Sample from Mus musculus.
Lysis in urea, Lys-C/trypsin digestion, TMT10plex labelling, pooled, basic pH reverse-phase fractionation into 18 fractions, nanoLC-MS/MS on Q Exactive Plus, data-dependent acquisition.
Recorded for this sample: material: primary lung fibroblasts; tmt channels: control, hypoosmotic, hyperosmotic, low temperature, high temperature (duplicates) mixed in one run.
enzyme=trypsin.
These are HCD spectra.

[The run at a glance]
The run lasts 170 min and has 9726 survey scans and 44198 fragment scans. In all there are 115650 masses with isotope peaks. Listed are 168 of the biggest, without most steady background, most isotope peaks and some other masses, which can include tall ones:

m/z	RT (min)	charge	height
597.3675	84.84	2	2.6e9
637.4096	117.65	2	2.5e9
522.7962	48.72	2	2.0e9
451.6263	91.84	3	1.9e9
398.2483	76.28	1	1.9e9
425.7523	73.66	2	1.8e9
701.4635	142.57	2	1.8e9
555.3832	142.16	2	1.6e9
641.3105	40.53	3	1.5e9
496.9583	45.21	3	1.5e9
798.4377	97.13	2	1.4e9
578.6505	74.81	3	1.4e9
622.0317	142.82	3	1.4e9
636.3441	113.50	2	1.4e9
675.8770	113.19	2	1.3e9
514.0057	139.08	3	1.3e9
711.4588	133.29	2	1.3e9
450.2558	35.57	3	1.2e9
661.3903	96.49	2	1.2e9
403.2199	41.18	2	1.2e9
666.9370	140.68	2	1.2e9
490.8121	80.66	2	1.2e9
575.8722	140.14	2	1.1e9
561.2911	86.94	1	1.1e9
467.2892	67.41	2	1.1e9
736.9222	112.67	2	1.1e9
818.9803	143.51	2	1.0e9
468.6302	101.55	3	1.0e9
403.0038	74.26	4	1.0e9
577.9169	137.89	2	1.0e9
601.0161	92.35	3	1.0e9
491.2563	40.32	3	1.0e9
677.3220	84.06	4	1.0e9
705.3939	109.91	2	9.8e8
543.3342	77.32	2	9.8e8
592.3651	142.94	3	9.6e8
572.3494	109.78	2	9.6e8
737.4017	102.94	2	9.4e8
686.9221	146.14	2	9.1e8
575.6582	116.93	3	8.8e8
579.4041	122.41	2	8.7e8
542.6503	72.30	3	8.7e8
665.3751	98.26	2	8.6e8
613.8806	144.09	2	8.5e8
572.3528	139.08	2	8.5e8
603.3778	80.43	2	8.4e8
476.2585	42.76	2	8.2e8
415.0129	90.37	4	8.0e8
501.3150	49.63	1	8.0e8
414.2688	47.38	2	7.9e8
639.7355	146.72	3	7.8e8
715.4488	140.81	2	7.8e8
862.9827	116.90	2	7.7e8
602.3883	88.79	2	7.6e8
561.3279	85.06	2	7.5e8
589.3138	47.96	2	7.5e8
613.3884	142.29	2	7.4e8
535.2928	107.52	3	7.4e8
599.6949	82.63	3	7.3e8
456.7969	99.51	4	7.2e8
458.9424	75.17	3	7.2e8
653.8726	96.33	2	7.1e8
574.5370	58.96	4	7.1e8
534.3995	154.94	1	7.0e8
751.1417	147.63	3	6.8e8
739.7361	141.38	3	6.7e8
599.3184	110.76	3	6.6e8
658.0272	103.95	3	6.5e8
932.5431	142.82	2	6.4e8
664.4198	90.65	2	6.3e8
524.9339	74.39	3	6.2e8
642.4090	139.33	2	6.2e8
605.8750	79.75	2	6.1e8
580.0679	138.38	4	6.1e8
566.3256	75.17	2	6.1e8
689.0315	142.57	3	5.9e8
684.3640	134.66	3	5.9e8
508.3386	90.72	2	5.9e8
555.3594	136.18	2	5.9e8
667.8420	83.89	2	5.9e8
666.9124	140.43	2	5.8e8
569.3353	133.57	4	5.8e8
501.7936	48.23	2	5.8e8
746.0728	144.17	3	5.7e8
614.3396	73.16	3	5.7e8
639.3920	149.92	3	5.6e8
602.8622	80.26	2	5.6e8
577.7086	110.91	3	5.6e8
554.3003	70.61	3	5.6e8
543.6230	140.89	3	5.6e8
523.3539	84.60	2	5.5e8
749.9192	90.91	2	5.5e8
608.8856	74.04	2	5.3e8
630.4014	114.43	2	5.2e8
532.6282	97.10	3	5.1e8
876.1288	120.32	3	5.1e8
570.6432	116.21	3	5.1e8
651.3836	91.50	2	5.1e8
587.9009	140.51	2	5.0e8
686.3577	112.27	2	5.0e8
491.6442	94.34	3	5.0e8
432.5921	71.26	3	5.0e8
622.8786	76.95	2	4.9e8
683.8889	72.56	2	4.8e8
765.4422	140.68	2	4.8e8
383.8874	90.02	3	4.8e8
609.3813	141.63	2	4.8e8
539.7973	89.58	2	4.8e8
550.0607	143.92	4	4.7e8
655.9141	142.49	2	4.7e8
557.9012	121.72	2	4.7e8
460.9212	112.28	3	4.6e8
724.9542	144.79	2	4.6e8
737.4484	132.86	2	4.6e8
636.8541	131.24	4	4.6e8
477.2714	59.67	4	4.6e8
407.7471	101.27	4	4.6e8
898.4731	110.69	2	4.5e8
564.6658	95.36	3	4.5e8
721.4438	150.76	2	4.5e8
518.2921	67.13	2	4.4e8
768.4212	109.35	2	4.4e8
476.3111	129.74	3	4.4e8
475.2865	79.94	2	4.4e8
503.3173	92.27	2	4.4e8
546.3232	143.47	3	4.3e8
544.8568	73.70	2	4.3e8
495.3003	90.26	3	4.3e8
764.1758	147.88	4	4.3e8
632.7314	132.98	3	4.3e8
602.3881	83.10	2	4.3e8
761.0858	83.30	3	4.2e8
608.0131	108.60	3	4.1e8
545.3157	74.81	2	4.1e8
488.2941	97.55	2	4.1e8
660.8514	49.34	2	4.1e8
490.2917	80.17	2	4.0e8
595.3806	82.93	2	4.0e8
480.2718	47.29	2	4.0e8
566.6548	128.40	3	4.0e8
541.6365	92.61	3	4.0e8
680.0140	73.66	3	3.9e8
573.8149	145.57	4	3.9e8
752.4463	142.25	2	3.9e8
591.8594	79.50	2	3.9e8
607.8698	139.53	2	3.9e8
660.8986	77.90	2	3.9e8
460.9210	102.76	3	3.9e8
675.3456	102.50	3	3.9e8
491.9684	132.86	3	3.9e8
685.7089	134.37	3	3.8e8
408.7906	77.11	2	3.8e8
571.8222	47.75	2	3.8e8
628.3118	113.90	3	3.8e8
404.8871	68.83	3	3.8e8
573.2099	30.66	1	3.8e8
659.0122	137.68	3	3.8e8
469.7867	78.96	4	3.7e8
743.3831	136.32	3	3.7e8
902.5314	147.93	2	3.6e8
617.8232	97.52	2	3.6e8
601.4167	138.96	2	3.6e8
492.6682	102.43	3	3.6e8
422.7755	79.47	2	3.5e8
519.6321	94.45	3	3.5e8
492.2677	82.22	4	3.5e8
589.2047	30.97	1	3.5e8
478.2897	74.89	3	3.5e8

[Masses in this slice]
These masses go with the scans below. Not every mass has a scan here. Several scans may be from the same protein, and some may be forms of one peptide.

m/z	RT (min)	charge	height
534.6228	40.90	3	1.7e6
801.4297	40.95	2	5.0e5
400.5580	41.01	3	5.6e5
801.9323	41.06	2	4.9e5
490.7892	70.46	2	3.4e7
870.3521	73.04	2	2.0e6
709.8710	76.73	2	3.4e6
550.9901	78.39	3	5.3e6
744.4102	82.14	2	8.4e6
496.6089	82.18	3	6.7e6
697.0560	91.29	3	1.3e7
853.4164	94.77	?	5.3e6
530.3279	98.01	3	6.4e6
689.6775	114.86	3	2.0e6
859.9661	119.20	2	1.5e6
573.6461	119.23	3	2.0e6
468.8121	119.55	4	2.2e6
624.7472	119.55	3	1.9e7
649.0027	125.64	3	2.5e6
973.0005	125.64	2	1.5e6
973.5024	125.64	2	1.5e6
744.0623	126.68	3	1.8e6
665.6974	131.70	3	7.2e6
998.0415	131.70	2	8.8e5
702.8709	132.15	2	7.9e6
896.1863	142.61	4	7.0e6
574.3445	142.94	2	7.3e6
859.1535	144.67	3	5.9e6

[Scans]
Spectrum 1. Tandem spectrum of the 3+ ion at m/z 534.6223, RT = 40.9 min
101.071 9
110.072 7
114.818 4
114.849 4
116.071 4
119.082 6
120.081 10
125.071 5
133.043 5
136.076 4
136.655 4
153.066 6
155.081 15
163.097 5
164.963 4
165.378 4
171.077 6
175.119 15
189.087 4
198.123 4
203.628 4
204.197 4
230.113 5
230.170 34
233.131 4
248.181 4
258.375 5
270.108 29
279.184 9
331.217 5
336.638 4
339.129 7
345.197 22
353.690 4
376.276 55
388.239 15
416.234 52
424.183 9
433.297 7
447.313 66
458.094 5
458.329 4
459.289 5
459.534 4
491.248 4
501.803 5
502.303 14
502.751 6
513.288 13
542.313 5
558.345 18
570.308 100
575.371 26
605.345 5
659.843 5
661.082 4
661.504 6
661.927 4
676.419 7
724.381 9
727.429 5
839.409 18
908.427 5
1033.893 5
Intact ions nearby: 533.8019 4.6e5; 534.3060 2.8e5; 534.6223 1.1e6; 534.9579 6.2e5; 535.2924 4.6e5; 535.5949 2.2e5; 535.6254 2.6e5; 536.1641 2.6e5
Matches: {"(tmt)-DAPGPGDSTQAK(tmt)": "99%"}
Protein: Nesprin-2 (Syne2, Q6ZWQ0)
Assigned peaks: 376.276 (y1), 447.313 (y2), 575.371 (y3), 676.419 (y4), 345.197 (b1), 416.234 (b2), 513.288 (b3), 570.308 (b4), 724.381 (b6), 839.409 (b7), 558.345 (y3-17), 908.427 (b8-18), 388.239 (a2), 542.313 (a4), 155.081 (internal-PG), 171.077 (internal-ST-18), 189.087 (internal-ST), 230.113 (internal-TQ), 270.108 (internal-PGD), 424.183 (internal-PGPGD), 101.071 (immonium Q), 230.170 (tag ion)

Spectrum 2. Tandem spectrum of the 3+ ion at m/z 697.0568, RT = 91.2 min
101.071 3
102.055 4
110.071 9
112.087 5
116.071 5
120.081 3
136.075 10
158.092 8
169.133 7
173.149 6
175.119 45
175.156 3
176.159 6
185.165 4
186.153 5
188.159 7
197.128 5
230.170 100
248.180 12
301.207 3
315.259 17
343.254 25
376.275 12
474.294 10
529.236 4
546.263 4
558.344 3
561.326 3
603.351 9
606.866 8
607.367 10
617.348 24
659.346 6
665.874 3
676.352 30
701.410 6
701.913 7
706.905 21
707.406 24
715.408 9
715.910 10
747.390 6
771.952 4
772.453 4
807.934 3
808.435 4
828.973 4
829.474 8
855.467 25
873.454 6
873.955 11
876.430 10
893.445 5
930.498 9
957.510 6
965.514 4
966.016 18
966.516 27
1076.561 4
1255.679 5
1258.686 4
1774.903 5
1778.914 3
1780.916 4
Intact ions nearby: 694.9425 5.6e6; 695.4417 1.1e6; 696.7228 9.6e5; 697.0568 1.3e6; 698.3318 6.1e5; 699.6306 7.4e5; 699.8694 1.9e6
Matches: {"(tmt)-LMSDAEK(tmt)PVLNQER as its M+1 isotope": "99%"}
Protein: Nesprin-2 (Syne2, Q6ZWQ0)
Assigned peaks: 175.119 (y1), 546.263 (y4), 659.346 (y5), 855.467 (y7), 606.866 (y8^2), 706.905 (y10^2), 807.934 (y12^2), 873.454 (y13^2), 343.254 (b1), 474.294 (b2), 561.326 (b3), 676.352 (b4), 747.390 (b5), 876.430 (b6), 617.348 (b7^2), 665.874 (b8^2), 715.408 (b9^2), 771.952 (b10^2), 828.973 (b11^2), 158.092 (y1-17), 529.236 (y4-17), 315.259 (a1), 169.133 (internal-PV-28), 197.128 (internal-PV), 558.344 (internal-AEK(tmt)), 101.071 (immonium Q), 102.055 (immonium E), 112.087 (immonium R-17), 230.170 (tag ion), 607.367 (y8^2 iso1), 707.406 (y10^2 iso1), 715.910 (b9^2 iso1), 772.453 (b10^2 iso1), 808.435 (y12^2 iso1), 829.474 (b11^2 iso1), 873.955 (y13^2 iso1)

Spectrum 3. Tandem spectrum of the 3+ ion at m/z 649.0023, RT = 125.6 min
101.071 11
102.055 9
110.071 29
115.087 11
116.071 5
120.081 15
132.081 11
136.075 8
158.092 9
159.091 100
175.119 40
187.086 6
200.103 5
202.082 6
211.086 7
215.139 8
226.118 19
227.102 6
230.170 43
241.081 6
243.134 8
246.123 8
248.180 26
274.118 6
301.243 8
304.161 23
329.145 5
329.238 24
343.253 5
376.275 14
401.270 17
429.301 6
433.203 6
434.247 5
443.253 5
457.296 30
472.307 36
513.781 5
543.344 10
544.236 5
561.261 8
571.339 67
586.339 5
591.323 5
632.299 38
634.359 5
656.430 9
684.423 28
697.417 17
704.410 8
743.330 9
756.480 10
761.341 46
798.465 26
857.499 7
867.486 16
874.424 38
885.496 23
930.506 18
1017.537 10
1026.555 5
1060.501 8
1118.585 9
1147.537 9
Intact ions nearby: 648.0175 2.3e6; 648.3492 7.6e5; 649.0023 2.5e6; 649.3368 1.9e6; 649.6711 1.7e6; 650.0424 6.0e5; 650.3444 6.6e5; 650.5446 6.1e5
Matches: {"(tmt)-VQNLNSWLEAQEER": "99%"}
Protein: Nesprin-2 (Syne2, Q6ZWQ0)
Assigned peaks: 175.119 (y1), 304.161 (y2), 433.203 (y3), 561.261 (y4), 632.299 (y5), 761.341 (y6), 874.424 (y7), 1060.501 (y8), 1147.537 (y9), 329.238 (b1), 457.296 (b2), 571.339 (b3), 684.423 (b4), 798.465 (b5), 885.496 (b6), 158.092 (y1-17), 544.236 (y4-17), 743.330 (y6-18), 867.486 (b6-18), 301.243 (a1), 429.301 (a2), 543.344 (a3), 656.430 (a4), 857.499 (a6), 200.103 (internal-AQ), 202.082 (internal-NS), 215.139 (internal-LE-28), 243.134 (internal-LE), 246.123 (internal-SW-28), 274.118 (internal-SW), 329.145 (internal-EAQ), 101.071 (immonium Q), 102.055 (immonium E), 159.091 (immonium W), 230.170 (tag ion)

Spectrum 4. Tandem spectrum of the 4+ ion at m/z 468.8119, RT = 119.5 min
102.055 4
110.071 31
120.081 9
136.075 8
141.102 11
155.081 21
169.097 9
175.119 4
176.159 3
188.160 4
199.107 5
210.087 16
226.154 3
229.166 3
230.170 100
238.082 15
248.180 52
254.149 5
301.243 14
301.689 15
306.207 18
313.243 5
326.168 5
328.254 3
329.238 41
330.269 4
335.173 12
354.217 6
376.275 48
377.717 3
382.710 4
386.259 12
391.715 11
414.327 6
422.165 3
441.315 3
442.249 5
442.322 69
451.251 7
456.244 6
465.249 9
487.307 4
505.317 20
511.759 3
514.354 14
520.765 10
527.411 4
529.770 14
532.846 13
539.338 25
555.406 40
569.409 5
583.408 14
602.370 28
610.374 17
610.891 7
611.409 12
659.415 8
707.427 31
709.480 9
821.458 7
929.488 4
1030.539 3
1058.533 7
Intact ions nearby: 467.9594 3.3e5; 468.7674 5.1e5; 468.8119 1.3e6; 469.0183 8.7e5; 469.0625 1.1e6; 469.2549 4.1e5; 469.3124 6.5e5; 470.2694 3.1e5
Matches: {"(tmt)-VLLPGVK(tmt)PAYK(tmt)": "99%"}
Protein: Unconventional myosin-VIIa (Myo7a, P97479)
Assigned peaks: 376.275 (y1), 539.338 (y2), 610.374 (y3), 707.427 (y4), 354.217 (y4^2), 532.846 (y5^2), 610.891 (y7^2), 659.415 (y8^2), 329.238 (b1), 442.322 (b2), 555.406 (b3), 709.480 (b5), 583.408 (b7^2), 301.243 (a1), 414.327 (a2), 527.411 (a3), 141.102 (internal-PA-28), 155.081 (internal-PG), 169.097 (internal-PA), 254.149 (internal-PGV), 514.354 (internal-GVK(tmt)), 611.409 (internal-PGVK(tmt)), 136.075 (immonium Y), 230.170 (tag ion)

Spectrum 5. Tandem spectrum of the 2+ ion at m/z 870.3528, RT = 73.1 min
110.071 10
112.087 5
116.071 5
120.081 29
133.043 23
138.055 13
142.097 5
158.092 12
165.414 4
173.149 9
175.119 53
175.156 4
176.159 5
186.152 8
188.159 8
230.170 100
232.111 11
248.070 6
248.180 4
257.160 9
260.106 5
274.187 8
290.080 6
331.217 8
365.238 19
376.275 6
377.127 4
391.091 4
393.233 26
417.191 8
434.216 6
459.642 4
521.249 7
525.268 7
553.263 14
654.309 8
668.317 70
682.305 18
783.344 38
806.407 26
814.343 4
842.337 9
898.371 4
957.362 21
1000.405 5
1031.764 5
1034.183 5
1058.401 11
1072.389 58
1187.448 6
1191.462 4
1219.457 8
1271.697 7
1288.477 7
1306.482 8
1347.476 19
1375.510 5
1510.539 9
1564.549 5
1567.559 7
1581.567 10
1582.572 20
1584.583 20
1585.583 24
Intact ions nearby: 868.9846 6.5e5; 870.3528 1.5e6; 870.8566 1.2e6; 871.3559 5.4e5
Matches: {"(tmt)-YC(cam)EC(cam)DDFSC(cam)VR": "99%"}
Protein: Integrin beta-3 (Itgb3, O54890)
Assigned peaks: 175.119 (y1), 274.187 (y2), 434.216 (y3), 521.249 (y4), 668.317 (y5), 783.344 (y6), 898.371 (y7), 1058.401 (y8), 1187.448 (y9), 1347.476 (y10), 393.233 (b1), 553.263 (b2), 682.305 (b3), 842.337 (b4), 957.362 (b5), 1072.389 (b6), 1219.457 (b7), 1306.482 (b8), 158.092 (y1-17), 257.160 (y2-17), 417.191 (y3-17), 1288.477 (b8-18), 365.238 (a1), 525.268 (a2), 654.309 (a3), 814.343 (a4), 1191.462 (a7), 232.111 (internal-C(cam)V-28), 248.070 (internal-SC(cam)), 260.106 (internal-C(cam)V), 290.080 (internal-C(cam)E), 391.091 (internal-C(cam)DD), 112.087 (immonium R-17), 120.081 (immonium F), 133.043 (immonium C(cam)), 230.170 (tag ion)

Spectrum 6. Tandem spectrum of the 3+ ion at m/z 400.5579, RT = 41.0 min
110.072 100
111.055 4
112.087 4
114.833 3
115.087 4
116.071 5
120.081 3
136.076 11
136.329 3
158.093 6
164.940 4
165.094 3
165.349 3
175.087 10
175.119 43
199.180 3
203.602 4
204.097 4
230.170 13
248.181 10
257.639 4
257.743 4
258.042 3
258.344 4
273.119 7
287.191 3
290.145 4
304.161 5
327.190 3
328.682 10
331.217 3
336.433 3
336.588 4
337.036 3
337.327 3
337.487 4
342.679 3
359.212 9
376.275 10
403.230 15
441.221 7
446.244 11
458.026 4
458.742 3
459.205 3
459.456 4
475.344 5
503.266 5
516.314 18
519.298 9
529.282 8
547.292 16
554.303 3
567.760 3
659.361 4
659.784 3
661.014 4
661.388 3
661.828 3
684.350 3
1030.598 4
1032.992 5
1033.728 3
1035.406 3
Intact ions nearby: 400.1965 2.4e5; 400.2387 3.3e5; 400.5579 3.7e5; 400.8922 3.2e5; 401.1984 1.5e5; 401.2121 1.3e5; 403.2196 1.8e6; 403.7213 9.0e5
Matches: {"(tmt)-ESTHLIDR": "99%"}
Protein: Nesprin-2 (Syne2, Q6ZWQ0)
Assigned peaks: 175.119 (y1), 290.145 (y2), 403.230 (y3), 516.314 (y4), 327.190 (y5^2), 359.212 (b1), 446.244 (b2), 547.292 (b3), 684.350 (b4), 342.679 (b4^2), 158.093 (y1-17), 273.119 (y2-17), 529.282 (b3-18), 331.217 (a1), 519.298 (a3), 110.072 (immonium H), 112.087 (immonium R-17), 230.170 (tag ion)

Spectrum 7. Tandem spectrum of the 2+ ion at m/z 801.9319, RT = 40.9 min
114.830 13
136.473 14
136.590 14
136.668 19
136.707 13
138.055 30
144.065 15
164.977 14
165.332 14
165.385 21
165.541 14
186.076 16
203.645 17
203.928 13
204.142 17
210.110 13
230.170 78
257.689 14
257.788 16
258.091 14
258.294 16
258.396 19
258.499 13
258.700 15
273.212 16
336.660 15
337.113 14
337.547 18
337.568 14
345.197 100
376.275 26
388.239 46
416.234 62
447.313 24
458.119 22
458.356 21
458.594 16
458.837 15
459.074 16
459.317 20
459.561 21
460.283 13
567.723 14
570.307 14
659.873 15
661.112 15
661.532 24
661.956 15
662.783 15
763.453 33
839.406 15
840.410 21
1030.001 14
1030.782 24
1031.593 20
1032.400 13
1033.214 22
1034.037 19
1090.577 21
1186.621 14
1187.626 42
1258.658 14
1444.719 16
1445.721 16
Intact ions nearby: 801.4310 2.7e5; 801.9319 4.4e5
Matches: {"(tmt)-DAPGPGDSTQAK(tmt) as its M+1 isotope": "99%"}
Protein: Nesprin-2 (Syne2, Q6ZWQ0)
Assigned peaks: 376.275 (y1), 447.313 (y2), 763.453 (y5), 1186.621 (y10), 345.197 (b1), 416.234 (b2), 570.307 (b4), 839.406 (b7), 388.239 (a2), 230.170 (tag ion), 840.410 (b7 iso1), 1187.626 (y10 iso1)

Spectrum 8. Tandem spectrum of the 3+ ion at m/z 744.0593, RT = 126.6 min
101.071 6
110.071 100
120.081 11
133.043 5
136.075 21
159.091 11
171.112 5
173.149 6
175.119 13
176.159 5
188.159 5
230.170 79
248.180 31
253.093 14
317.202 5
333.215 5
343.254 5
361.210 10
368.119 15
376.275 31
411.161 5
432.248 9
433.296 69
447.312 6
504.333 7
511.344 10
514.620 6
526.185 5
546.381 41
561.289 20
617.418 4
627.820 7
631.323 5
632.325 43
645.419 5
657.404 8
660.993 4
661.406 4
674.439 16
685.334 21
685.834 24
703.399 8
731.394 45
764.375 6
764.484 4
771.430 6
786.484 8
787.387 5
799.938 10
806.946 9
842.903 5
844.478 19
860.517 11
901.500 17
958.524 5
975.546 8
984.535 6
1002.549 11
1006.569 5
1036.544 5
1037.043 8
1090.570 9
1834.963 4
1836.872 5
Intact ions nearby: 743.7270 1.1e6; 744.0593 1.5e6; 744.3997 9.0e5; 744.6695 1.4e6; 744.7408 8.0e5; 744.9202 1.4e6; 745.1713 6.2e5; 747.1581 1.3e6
Matches: {"(tmt)-MAEAVLGTHDDWQIGK(tmt) as its M+1 isotope": "99%"}
Protein: Unconventional myosin-VIIa (Myo7a, P97479)
Assigned peaks: 376.275 (y1), 433.296 (y2), 546.381 (y3), 674.439 (y4), 860.517 (y5), 975.546 (y6), 1090.570 (y7), 361.210 (b1), 432.248 (b2), 561.289 (b3), 632.325 (b4), 731.394 (b5), 844.478 (b6), 901.500 (b7), 1002.549 (b8), 627.820 (b10^2), 685.334 (b11^2), 958.524 (y6-17), 984.535 (b8-18), 1836.872 (b15-17), 333.215 (a1), 703.399 (a5), 171.112 (internal-AV), 253.093 (internal-HD), 368.119 (internal-HDD), 411.161 (internal-GTHD), 101.071 (immonium Q), 110.071 (immonium H), 159.091 (immonium W), 230.170 (tag ion), 685.834 (b11^2 iso1)

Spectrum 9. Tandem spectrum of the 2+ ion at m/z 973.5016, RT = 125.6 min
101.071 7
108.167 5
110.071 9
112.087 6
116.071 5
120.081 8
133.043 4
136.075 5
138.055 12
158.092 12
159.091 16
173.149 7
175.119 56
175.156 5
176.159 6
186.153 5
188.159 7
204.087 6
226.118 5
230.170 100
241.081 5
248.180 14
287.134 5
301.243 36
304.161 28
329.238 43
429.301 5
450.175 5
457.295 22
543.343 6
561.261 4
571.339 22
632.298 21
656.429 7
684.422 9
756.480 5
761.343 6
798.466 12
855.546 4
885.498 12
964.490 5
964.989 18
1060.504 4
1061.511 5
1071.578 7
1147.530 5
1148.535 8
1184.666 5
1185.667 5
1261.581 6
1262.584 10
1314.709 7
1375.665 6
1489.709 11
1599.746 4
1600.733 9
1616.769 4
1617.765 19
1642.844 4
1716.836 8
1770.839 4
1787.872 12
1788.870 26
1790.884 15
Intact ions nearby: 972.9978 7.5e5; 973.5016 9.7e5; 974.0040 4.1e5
Matches: {"(tmt)-VQNLNSWLEAQEER as its M+1 isotope": "99%"}
Protein: Nesprin-2 (Syne2, Q6ZWQ0)
Assigned peaks: 175.119 (y1), 304.161 (y2), 561.261 (y4), 632.298 (y5), 761.343 (y6), 1060.504 (y8), 1147.530 (y9), 1261.581 (y10), 1616.769 (y13), 329.238 (b1), 457.295 (b2), 571.339 (b3), 684.422 (b4), 798.466 (b5), 885.498 (b6), 1071.578 (b7), 1184.666 (b8), 158.092 (y1-17), 287.134 (y2-17), 1599.746 (y13-17), 301.243 (a1), 429.301 (a2), 543.343 (a3), 656.429 (a4), 964.490 (precursor-17^2), 101.071 (immonium Q), 112.087 (immonium R-17), 159.091 (immonium W), 230.170 (tag ion), 964.989 (precursor-17^2 iso1), 1061.511 (y8 iso1), 1148.535 (y9 iso1), 1185.667 (b8 iso1), 1262.584 (y10 iso1), 1617.765 (y13 iso1)

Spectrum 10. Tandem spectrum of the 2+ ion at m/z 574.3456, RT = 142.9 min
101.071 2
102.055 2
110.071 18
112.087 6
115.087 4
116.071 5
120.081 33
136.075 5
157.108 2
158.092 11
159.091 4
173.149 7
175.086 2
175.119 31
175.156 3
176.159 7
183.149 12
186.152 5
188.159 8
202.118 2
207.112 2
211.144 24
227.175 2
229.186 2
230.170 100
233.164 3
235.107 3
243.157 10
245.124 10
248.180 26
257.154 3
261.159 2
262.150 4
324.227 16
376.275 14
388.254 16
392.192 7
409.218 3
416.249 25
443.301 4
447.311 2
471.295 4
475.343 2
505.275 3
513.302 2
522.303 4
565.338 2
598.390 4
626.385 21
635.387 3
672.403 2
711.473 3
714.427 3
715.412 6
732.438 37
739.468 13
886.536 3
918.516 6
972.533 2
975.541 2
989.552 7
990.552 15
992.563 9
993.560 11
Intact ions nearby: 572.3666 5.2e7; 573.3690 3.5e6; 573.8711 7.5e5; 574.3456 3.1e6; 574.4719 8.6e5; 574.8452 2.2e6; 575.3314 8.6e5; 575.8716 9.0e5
Matches: {"(tmt)-WPLLFSR": "99%"}
Protein: Unconventional myosin-VIIa (Myo7a, P97479) (or a close relative)
Assigned peaks: 175.119 (y1), 262.150 (y2), 409.218 (y3), 522.303 (y4), 635.387 (y5), 732.438 (y6), 416.249 (b1), 513.302 (b2), 626.385 (b3), 739.468 (b4), 886.536 (b5), 157.108 (y1-18), 158.092 (y1-17), 245.124 (y2-17), 392.192 (y3-17), 505.275 (y4-17), 714.427 (y6-18), 715.412 (y6-17), 388.254 (a1), 598.390 (a3), 711.473 (a4), 565.338 (precursor-18^2), 324.227 (internal-PLL), 471.295 (internal-PLLF), 112.087 (immonium R-17), 120.081 (immonium F), 159.091 (immonium W), 230.170 (tag ion)

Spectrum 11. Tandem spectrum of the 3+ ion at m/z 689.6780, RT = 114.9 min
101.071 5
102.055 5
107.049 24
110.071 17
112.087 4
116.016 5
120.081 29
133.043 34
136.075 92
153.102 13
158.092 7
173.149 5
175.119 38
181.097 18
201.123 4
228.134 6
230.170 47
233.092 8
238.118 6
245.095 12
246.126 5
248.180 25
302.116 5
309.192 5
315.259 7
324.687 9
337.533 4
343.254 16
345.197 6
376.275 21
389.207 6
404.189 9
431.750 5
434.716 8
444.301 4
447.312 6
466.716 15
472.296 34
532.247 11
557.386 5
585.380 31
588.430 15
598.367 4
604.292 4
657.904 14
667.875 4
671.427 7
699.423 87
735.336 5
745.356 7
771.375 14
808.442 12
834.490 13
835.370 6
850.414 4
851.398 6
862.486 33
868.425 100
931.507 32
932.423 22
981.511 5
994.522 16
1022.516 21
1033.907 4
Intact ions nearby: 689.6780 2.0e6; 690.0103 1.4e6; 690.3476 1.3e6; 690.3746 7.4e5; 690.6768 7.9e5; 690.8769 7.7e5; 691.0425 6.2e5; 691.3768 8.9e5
Matches: {"(tmt)-LELNYC(cam)IPM(ox)GVQGGDR": "99%"}
Protein: Sorting and assembly machinery component 50 homolog (Samm50, Q8BGH2)
Assigned peaks: 175.119 (y1), 404.189 (y4), 532.247 (y5), 835.370 (y8), 932.423 (y9), 466.716 (y9^2), 343.254 (b1), 472.296 (b2), 585.380 (b3), 699.423 (b4), 862.486 (b5), 1022.516 (b6), 158.092 (y1-17), 771.375 (y8-64), 868.425 (y9-64), 434.716 (y9-64^2), 981.511 (y10-64), 315.259 (a1), 444.301 (a2), 557.386 (a3), 671.427 (a4), 834.490 (a5), 994.522 (a6), 228.134 (internal-LN), 245.095 (internal-PM(ox)), 302.116 (internal-PM(ox)G), 101.071 (immonium Q), 102.055 (immonium E), 112.087 (immonium R-17), 133.043 (immonium C(cam)), 136.075 (immonium Y), 230.170 (tag ion)

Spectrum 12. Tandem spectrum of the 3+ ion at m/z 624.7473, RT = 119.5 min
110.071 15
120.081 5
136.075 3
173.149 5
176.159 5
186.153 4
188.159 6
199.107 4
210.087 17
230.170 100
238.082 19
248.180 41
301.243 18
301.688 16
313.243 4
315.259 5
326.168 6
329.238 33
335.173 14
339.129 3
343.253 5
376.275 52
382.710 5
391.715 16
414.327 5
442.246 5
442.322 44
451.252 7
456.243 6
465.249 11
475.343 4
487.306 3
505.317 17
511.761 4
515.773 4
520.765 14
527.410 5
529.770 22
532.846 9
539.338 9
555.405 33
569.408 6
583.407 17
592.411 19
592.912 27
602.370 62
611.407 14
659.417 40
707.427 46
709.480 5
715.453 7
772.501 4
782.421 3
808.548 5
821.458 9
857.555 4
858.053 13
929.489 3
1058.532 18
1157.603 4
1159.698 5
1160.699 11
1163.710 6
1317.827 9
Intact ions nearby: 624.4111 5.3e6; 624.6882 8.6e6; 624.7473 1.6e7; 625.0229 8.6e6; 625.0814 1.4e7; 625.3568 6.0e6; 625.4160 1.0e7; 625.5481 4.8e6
The same neutral mass as scan 4, at another charge and at about the same time. Recurring here: scan 4's b3, b5, b7^2, y1, y2, y4, y5^2 and y8^2.
Matches: {"(tmt)-VLLPGVK(tmt)PAYK(tmt)": "99%"}
Protein: Unconventional myosin-VIIa (Myo7a, P97479)
Assigned peaks: 376.275 (y1), 539.338 (y2), 707.427 (y4), 532.846 (y5^2), 1317.827 (y8), 659.417 (y8^2), 772.501 (y10^2), 329.238 (b1), 442.322 (b2), 555.405 (b3), 709.480 (b5), 808.548 (b6), 583.407 (b7^2), 301.243 (a1), 414.327 (a2), 527.410 (a3), 611.407 (internal-PGVK(tmt)), 136.075 (immonium Y), 230.170 (tag ion)

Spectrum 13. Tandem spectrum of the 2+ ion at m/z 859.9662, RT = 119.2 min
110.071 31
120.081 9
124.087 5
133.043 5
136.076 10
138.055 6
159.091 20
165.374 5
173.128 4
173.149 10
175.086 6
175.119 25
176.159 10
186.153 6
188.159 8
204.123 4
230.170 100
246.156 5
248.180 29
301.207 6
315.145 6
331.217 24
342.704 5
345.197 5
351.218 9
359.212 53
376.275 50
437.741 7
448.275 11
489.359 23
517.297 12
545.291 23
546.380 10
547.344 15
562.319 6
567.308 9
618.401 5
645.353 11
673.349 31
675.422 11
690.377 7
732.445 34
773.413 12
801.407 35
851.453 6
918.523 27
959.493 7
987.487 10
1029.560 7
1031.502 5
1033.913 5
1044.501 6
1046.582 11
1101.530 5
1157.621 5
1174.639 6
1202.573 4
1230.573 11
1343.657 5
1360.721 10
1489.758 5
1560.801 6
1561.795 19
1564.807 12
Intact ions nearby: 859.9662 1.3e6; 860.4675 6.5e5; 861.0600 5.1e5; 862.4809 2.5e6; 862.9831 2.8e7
Matches: {"(tmt)-EWQQWGGELK(tmt)": "99%"}
Protein: Nesprin-2 (Syne2, Q6ZWQ0)
Assigned peaks: 376.275 (y1), 489.359 (y2), 618.401 (y3), 675.422 (y4), 732.445 (y5), 918.523 (y6), 1046.582 (y7), 1174.639 (y8), 1360.721 (y9), 359.212 (b1), 545.291 (b2), 673.349 (b3), 801.407 (b4), 987.487 (b5), 1044.501 (b6), 1101.530 (b7), 1230.573 (b8), 1343.657 (b9), 1029.560 (y7-17), 1157.621 (y8-17), 331.217 (a1), 517.297 (a2), 645.353 (a3), 773.413 (a4), 959.493 (a5), 1202.573 (a8), 851.453 (precursor-17^2), 315.145 (internal-WQ), 159.091 (immonium W), 230.170 (tag ion)

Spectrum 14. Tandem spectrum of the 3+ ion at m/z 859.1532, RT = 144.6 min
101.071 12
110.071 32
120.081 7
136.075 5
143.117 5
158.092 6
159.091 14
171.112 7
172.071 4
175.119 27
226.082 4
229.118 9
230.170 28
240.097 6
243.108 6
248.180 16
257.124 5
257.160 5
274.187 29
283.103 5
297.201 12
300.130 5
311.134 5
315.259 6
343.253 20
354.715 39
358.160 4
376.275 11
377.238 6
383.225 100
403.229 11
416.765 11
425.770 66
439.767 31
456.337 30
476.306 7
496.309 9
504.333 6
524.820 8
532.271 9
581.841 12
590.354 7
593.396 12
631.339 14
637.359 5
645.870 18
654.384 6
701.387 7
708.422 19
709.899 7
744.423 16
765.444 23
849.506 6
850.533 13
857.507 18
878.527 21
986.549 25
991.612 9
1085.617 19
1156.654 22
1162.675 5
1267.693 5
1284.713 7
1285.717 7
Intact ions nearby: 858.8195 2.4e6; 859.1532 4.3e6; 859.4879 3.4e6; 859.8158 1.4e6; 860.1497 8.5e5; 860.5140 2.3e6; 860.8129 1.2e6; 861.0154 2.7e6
Matches: {"(tmt)-LIHDGILGNQQAVELLVEEVR as its M+1 isotope": "99%"}
Protein: Nesprin-2 (Syne2, Q6ZWQ0)
Assigned peaks: 175.119 (y1), 274.187 (y2), 403.229 (y3), 532.271 (y4), 631.339 (y5), 744.423 (y6), 857.507 (y7), 986.549 (y8), 1085.617 (y9), 1156.654 (y10), 1284.713 (y11), 343.253 (b1), 456.337 (b2), 593.396 (b3), 297.201 (b3^2), 708.422 (b4), 354.715 (b4^2), 765.444 (b5), 383.225 (b5^2), 878.527 (b6), 439.767 (b6^2), 991.612 (b7), 496.309 (b7^2), 524.820 (b8^2), 1162.675 (b9), 581.841 (b9^2), 645.870 (b10^2), 709.899 (b11^2), 158.092 (y1-17), 257.160 (y2-17), 1267.693 (y11-17), 637.359 (b10-17^2), 701.387 (b11-17^2), 315.259 (a1), 850.533 (a6), 143.117 (internal-GI-28), 171.112 (internal-GI), 172.071 (internal-GN), 229.118 (internal-VE), 243.108 (internal-NQ), 257.124 (internal-QQ), 300.130 (internal-GNQ), 358.160 (internal-VEE), 101.071 (immonium Q), 110.071 (immonium H), 230.170 (tag ion), 1285.717 (y11 iso1)

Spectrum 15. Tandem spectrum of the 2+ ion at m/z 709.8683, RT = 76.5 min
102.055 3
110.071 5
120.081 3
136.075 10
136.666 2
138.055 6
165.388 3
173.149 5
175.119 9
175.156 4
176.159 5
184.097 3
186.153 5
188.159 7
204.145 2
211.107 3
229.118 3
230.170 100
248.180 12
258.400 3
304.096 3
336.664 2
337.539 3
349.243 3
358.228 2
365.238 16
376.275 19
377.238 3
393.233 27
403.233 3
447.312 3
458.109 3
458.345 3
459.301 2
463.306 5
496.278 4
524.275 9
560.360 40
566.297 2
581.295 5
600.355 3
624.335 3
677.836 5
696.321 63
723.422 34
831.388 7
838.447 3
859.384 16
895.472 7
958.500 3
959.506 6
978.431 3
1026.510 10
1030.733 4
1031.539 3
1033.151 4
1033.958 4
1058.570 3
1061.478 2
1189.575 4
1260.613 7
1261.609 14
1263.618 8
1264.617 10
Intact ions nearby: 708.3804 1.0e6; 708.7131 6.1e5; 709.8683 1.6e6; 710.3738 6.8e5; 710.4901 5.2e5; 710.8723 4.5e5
Matches: {"(tmt)-YMGDYPSK(tmt)": "90%"}
Protein: Unconventional myosin-VIIa (Myo7a, P97479)
Assigned peaks: 376.275 (y1), 463.306 (y2), 560.360 (y3), 723.422 (y4), 838.447 (y5), 895.472 (y6), 1026.510 (y7), 393.233 (b1), 524.275 (b2), 581.295 (b3), 696.321 (b4), 859.384 (b5), 365.238 (a1), 496.278 (a2), 831.388 (a5), 304.096 (internal-MGD), 136.075 (immonium Y), 230.170 (tag ion)

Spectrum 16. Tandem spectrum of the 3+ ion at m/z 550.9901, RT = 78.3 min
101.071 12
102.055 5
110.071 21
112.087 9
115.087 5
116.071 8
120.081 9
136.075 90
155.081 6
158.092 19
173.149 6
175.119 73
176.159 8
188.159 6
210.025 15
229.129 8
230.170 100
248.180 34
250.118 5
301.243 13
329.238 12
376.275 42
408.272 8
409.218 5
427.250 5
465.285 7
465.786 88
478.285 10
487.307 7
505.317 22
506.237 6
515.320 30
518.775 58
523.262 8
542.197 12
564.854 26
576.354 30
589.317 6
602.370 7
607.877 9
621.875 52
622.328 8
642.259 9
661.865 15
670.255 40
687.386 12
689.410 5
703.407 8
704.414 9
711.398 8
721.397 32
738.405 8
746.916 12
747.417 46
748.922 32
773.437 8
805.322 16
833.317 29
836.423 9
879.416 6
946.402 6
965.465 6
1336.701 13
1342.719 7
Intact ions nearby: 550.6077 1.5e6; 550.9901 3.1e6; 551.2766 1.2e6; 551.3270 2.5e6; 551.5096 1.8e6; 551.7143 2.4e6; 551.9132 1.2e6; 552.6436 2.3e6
Matches: {"(tmt)-VK(tmt)EDVVNYAR": "99%"}
Protein: Unconventional myosin-VIIa (Myo7a, P97479)
Assigned peaks: 175.119 (y1), 409.218 (y3), 523.262 (y4), 622.328 (y5), 721.397 (y6), 836.423 (y7), 965.465 (y8), 661.865 (y9^2), 329.238 (b1), 408.272 (b3^2), 465.786 (b4^2), 515.320 (b5^2), 564.854 (b6^2), 621.875 (b7^2), 703.407 (b8^2), 158.092 (y1-17), 229.129 (y2-17), 506.237 (y4-17), 301.243 (a1), 487.307 (internal-K(tmt)E), 102.055 (immonium E), 112.087 (immonium R-17), 136.075 (immonium Y), 230.170 (tag ion)

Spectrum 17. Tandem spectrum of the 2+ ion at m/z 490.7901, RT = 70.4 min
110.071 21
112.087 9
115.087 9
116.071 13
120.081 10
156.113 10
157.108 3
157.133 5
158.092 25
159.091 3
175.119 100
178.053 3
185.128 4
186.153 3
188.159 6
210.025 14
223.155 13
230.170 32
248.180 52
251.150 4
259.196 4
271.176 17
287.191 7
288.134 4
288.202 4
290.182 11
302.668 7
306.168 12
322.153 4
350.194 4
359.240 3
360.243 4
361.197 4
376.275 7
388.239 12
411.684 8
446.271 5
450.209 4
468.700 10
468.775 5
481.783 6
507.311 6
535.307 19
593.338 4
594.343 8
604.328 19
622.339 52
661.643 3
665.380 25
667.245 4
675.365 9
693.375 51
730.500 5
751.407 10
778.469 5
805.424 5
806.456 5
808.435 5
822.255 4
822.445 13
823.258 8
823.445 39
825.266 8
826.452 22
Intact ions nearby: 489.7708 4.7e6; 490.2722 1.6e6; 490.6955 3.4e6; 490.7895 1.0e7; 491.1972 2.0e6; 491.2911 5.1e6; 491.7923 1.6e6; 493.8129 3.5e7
Matches: {"(tmt)-GTFSALR": "99%"}
Protein: Slit homolog 2 protein (Slit2, Q9R1B9)
Assigned peaks: 175.119 (y1), 288.202 (y2), 359.240 (y3), 446.271 (y4), 593.338 (y5), 287.191 (b1), 388.239 (b2), 535.307 (b3), 622.339 (b4), 693.375 (b5), 806.456 (b6), 157.108 (y1-18), 158.092 (y1-17), 271.176 (y2-17), 604.328 (b4-18), 675.365 (b5-18), 259.196 (a1), 360.243 (a2), 507.311 (a3), 594.343 (a4), 665.380 (a5), 778.469 (a6), 481.783 (precursor-18^2), 157.133 (internal-AL-28), 185.128 (internal-AL), 112.087 (immonium R-17), 120.081 (immonium F), 230.170 (tag ion)

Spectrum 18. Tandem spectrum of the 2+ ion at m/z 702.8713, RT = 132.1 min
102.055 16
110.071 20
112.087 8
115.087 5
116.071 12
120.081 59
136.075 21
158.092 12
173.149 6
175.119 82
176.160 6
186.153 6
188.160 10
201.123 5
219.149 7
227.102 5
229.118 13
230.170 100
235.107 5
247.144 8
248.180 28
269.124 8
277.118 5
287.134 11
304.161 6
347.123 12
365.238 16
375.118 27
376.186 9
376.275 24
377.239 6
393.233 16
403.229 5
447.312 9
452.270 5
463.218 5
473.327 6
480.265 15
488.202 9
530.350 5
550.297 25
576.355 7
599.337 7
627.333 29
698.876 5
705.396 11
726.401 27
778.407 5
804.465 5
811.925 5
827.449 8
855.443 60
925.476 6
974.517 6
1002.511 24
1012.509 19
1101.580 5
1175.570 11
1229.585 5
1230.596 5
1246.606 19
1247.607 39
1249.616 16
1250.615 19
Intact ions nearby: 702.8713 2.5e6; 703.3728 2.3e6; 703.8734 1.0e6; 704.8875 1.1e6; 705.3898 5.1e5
Matches: {"(tmt)-YSFVEFVER": "99%"}
Protein: Unconventional myosin-VIIa (Myo7a, P97479)
Assigned peaks: 175.119 (y1), 304.161 (y2), 403.229 (y3), 550.297 (y4), 778.407 (y6), 925.476 (y7), 1012.509 (y8), 393.233 (b1), 480.265 (b2), 627.333 (b3), 726.401 (b4), 855.443 (b5), 1002.511 (b6), 1101.580 (b7), 158.092 (y1-17), 287.134 (y2-17), 365.238 (a1), 452.270 (a2), 599.337 (a3), 827.449 (a5), 974.517 (a6), 201.123 (internal-VE-28), 219.149 (internal-FV-28), 229.118 (internal-VE), 235.107 (internal-SF), 247.144 (internal-FV), 277.118 (internal-EF), 376.186 (internal-FVE), 463.218 (internal-SFVE), 102.055 (immonium E), 112.087 (immonium R-17), 120.081 (immonium F), 136.075 (immonium Y), 230.170 (tag ion)

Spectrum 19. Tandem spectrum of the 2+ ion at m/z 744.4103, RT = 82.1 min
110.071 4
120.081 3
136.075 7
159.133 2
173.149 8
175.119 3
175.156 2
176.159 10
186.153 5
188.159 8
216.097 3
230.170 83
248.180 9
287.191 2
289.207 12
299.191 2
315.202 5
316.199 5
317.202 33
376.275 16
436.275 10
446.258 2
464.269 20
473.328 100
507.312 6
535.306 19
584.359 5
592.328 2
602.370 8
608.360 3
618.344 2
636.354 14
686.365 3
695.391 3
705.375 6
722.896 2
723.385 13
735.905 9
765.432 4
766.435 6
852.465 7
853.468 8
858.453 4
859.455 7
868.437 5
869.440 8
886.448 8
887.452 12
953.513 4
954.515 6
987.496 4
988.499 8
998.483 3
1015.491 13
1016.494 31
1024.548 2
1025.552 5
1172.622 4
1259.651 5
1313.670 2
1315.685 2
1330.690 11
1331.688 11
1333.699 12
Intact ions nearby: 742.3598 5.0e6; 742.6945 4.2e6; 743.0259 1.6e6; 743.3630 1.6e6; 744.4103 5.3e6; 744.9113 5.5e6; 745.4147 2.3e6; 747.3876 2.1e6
Matches: {"(tmt)-SFATSYEPK(tmt)": "99%"}
Protein: Neutral amino acid transporter B(0) (Slc1a5, P51912)
Assigned peaks: 376.275 (y1), 473.328 (y2), 602.370 (y3), 765.432 (y4), 852.465 (y5), 953.513 (y6), 1024.548 (y7), 317.202 (b1), 464.269 (b2), 535.306 (b3), 636.354 (b4), 723.385 (b5), 886.448 (b6), 1015.491 (b7), 584.359 (y3-18), 446.258 (b2-18), 618.344 (b4-18), 705.375 (b5-18), 868.437 (b6-18), 289.207 (a1), 436.275 (a2), 507.312 (a3), 608.360 (a4), 695.391 (a5), 858.453 (a6), 987.496 (a7), 120.081 (immonium F), 136.075 (immonium Y), 230.170 (tag ion)

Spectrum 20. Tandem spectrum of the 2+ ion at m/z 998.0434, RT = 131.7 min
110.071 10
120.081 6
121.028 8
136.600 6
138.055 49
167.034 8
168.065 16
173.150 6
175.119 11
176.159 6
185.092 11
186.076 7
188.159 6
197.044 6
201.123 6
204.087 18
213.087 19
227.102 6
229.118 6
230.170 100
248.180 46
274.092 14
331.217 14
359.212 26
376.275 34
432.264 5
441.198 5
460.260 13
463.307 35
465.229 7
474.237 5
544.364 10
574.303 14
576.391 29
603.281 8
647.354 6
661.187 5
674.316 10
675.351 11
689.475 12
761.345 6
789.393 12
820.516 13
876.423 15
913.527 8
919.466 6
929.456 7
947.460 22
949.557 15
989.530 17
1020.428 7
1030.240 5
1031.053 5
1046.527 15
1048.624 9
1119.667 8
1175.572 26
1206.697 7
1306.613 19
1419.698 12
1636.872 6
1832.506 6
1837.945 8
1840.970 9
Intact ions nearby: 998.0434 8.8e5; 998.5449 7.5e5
Matches: {"(tmt)-ETNTNSAVEMILSK(tmt)": "99%"}
Protein: Nesprin-2 (Syne2, Q6ZWQ0)
Assigned peaks: 376.275 (y1), 463.307 (y2), 576.391 (y3), 689.475 (y4), 820.516 (y5), 949.557 (y6), 1048.624 (y7), 1119.667 (y8), 1206.697 (y9), 1636.872 (y13), 359.212 (b1), 460.260 (b2), 574.303 (b3), 675.351 (b4), 789.393 (b5), 876.423 (b6), 947.460 (b7), 1046.527 (b8), 1175.572 (b9), 1306.613 (b10), 1419.698 (b11), 929.456 (b7-18), 331.217 (a1), 432.264 (a2), 647.354 (a4), 919.466 (a7), 989.530 (precursor-17^2), 201.123 (internal-LS), 229.118 (internal-VE), 230.170 (tag ion)

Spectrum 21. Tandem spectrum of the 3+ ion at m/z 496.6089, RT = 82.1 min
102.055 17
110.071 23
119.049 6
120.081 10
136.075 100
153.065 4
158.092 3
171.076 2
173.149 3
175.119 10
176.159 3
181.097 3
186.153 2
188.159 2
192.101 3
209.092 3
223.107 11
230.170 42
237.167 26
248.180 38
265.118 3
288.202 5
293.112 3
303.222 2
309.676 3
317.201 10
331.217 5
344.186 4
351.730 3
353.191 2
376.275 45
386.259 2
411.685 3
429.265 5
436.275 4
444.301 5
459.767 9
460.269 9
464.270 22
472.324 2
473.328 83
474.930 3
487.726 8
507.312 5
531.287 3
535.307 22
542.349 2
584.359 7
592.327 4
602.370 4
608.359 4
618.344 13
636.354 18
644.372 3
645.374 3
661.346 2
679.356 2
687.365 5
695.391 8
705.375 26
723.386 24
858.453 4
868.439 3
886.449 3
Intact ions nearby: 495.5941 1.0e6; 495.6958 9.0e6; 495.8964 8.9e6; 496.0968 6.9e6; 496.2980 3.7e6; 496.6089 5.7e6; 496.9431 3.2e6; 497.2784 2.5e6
Same neutral mass as scan 19, at another charge and at about the same time. The peaks in common include scan 19's b2, b3, b4, b5, b6, y1, y2 and y3.
Matches: {"(tmt)-SFATSYEPK(tmt)": "99%"}
Protein: Neutral amino acid transporter B(0) (Slc1a5, P51912)
Assigned peaks: 376.275 (y1), 473.328 (y2), 237.167 (y2^2), 602.370 (y3), 317.201 (b1), 464.270 (b2), 535.307 (b3), 636.354 (b4), 723.386 (b5), 886.449 (b6), 584.359 (y3-18), 618.344 (b4-18), 705.375 (b5-18), 868.439 (b6-18), 436.275 (a2), 507.312 (a3), 608.359 (a4), 695.391 (a5), 858.453 (a6), 265.118 (internal-YE-28), 293.112 (internal-YE), 102.055 (immonium E), 120.081 (immonium F), 136.075 (immonium Y), 230.170 (tag ion)

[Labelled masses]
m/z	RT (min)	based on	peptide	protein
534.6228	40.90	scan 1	(tmt)-DAPGPGDSTQAK(tmt)	Syne2
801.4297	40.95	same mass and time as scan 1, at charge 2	(tmt)-DAPGPGDSTQAK(tmt)	Syne2
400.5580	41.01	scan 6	(tmt)-ESTHLIDR	Syne2
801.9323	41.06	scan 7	(tmt)-DAPGPGDSTQAK(tmt) as its M+1 isotope	Syne2
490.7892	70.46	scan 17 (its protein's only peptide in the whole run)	(tmt)-GTFSALR	Slit2 (rests on one peptide)
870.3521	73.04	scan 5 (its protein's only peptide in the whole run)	(tmt)-YC(cam)EC(cam)DDFSC(cam)VR	Itgb3 (rests on one peptide)
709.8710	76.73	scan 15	(tmt)-YMGDYPSK(tmt)	Myo7a
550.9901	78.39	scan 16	(tmt)-VK(tmt)EDVVNYAR	Myo7a
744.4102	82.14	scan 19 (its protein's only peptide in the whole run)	(tmt)-SFATSYEPK(tmt)	Slc1a5 (rests on one peptide)
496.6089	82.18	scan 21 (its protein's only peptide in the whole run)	(tmt)-SFATSYEPK(tmt)	Slc1a5 (rests on one peptide)
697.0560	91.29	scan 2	(tmt)-LMSDAEK(tmt)PVLNQER as its M+1 isotope	Syne2
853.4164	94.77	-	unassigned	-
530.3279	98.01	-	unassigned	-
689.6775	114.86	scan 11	(tmt)-LELNYC(cam)IPM(ox)GVQGGDR	Samm50
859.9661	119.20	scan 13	(tmt)-EWQQWGGELK(tmt)	Syne2
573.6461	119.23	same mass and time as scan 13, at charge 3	(tmt)-EWQQWGGELK(tmt)	Syne2
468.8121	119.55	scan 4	(tmt)-VLLPGVK(tmt)PAYK(tmt)	Myo7a
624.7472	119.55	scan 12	(tmt)-VLLPGVK(tmt)PAYK(tmt)	Myo7a
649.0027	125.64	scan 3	(tmt)-VQNLNSWLEAQEER	Syne2
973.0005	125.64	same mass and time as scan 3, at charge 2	(tmt)-VQNLNSWLEAQEER	Syne2
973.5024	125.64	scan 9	(tmt)-VQNLNSWLEAQEER as its M+1 isotope	Syne2
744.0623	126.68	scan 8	(tmt)-MAEAVLGTHDDWQIGK(tmt) as its M+1 isotope	Myo7a
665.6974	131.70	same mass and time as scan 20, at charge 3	(tmt)-ETNTNSAVEMILSK(tmt)	Syne2
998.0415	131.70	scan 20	(tmt)-ETNTNSAVEMILSK(tmt)	Syne2
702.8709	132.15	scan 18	(tmt)-YSFVEFVER	Myo7a
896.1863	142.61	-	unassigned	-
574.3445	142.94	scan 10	(tmt)-WPLLFSR	Myo7a (or a close relative)
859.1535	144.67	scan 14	(tmt)-LIHDGILGNQQAVELLVEEVR as its M+1 isotope	Syne2

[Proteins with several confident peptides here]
- Scans 1, 2, 3, 6, 7, 9, 13, 14 and 20: 7 peptides of Nesprin-2 (Syne2, Q6ZWQ0). These scans cover residues 289-300, 1182-1195, 2004-2011, 2394-2407, 2760-2780, 3450-3459 and 5165-5178 of its 6874 residues.
- Scans 4, 8, 10, 12, 15, 16 and 18: 6 peptides of Unconventional myosin-VIIa (Myo7a, P97479). These scans cover residues 676-684, 687-697, 708-723, 1454-1463, 1466-1472 and 1780-1787 of its 2215 residues. 1 of the peptides could also come from a close relative.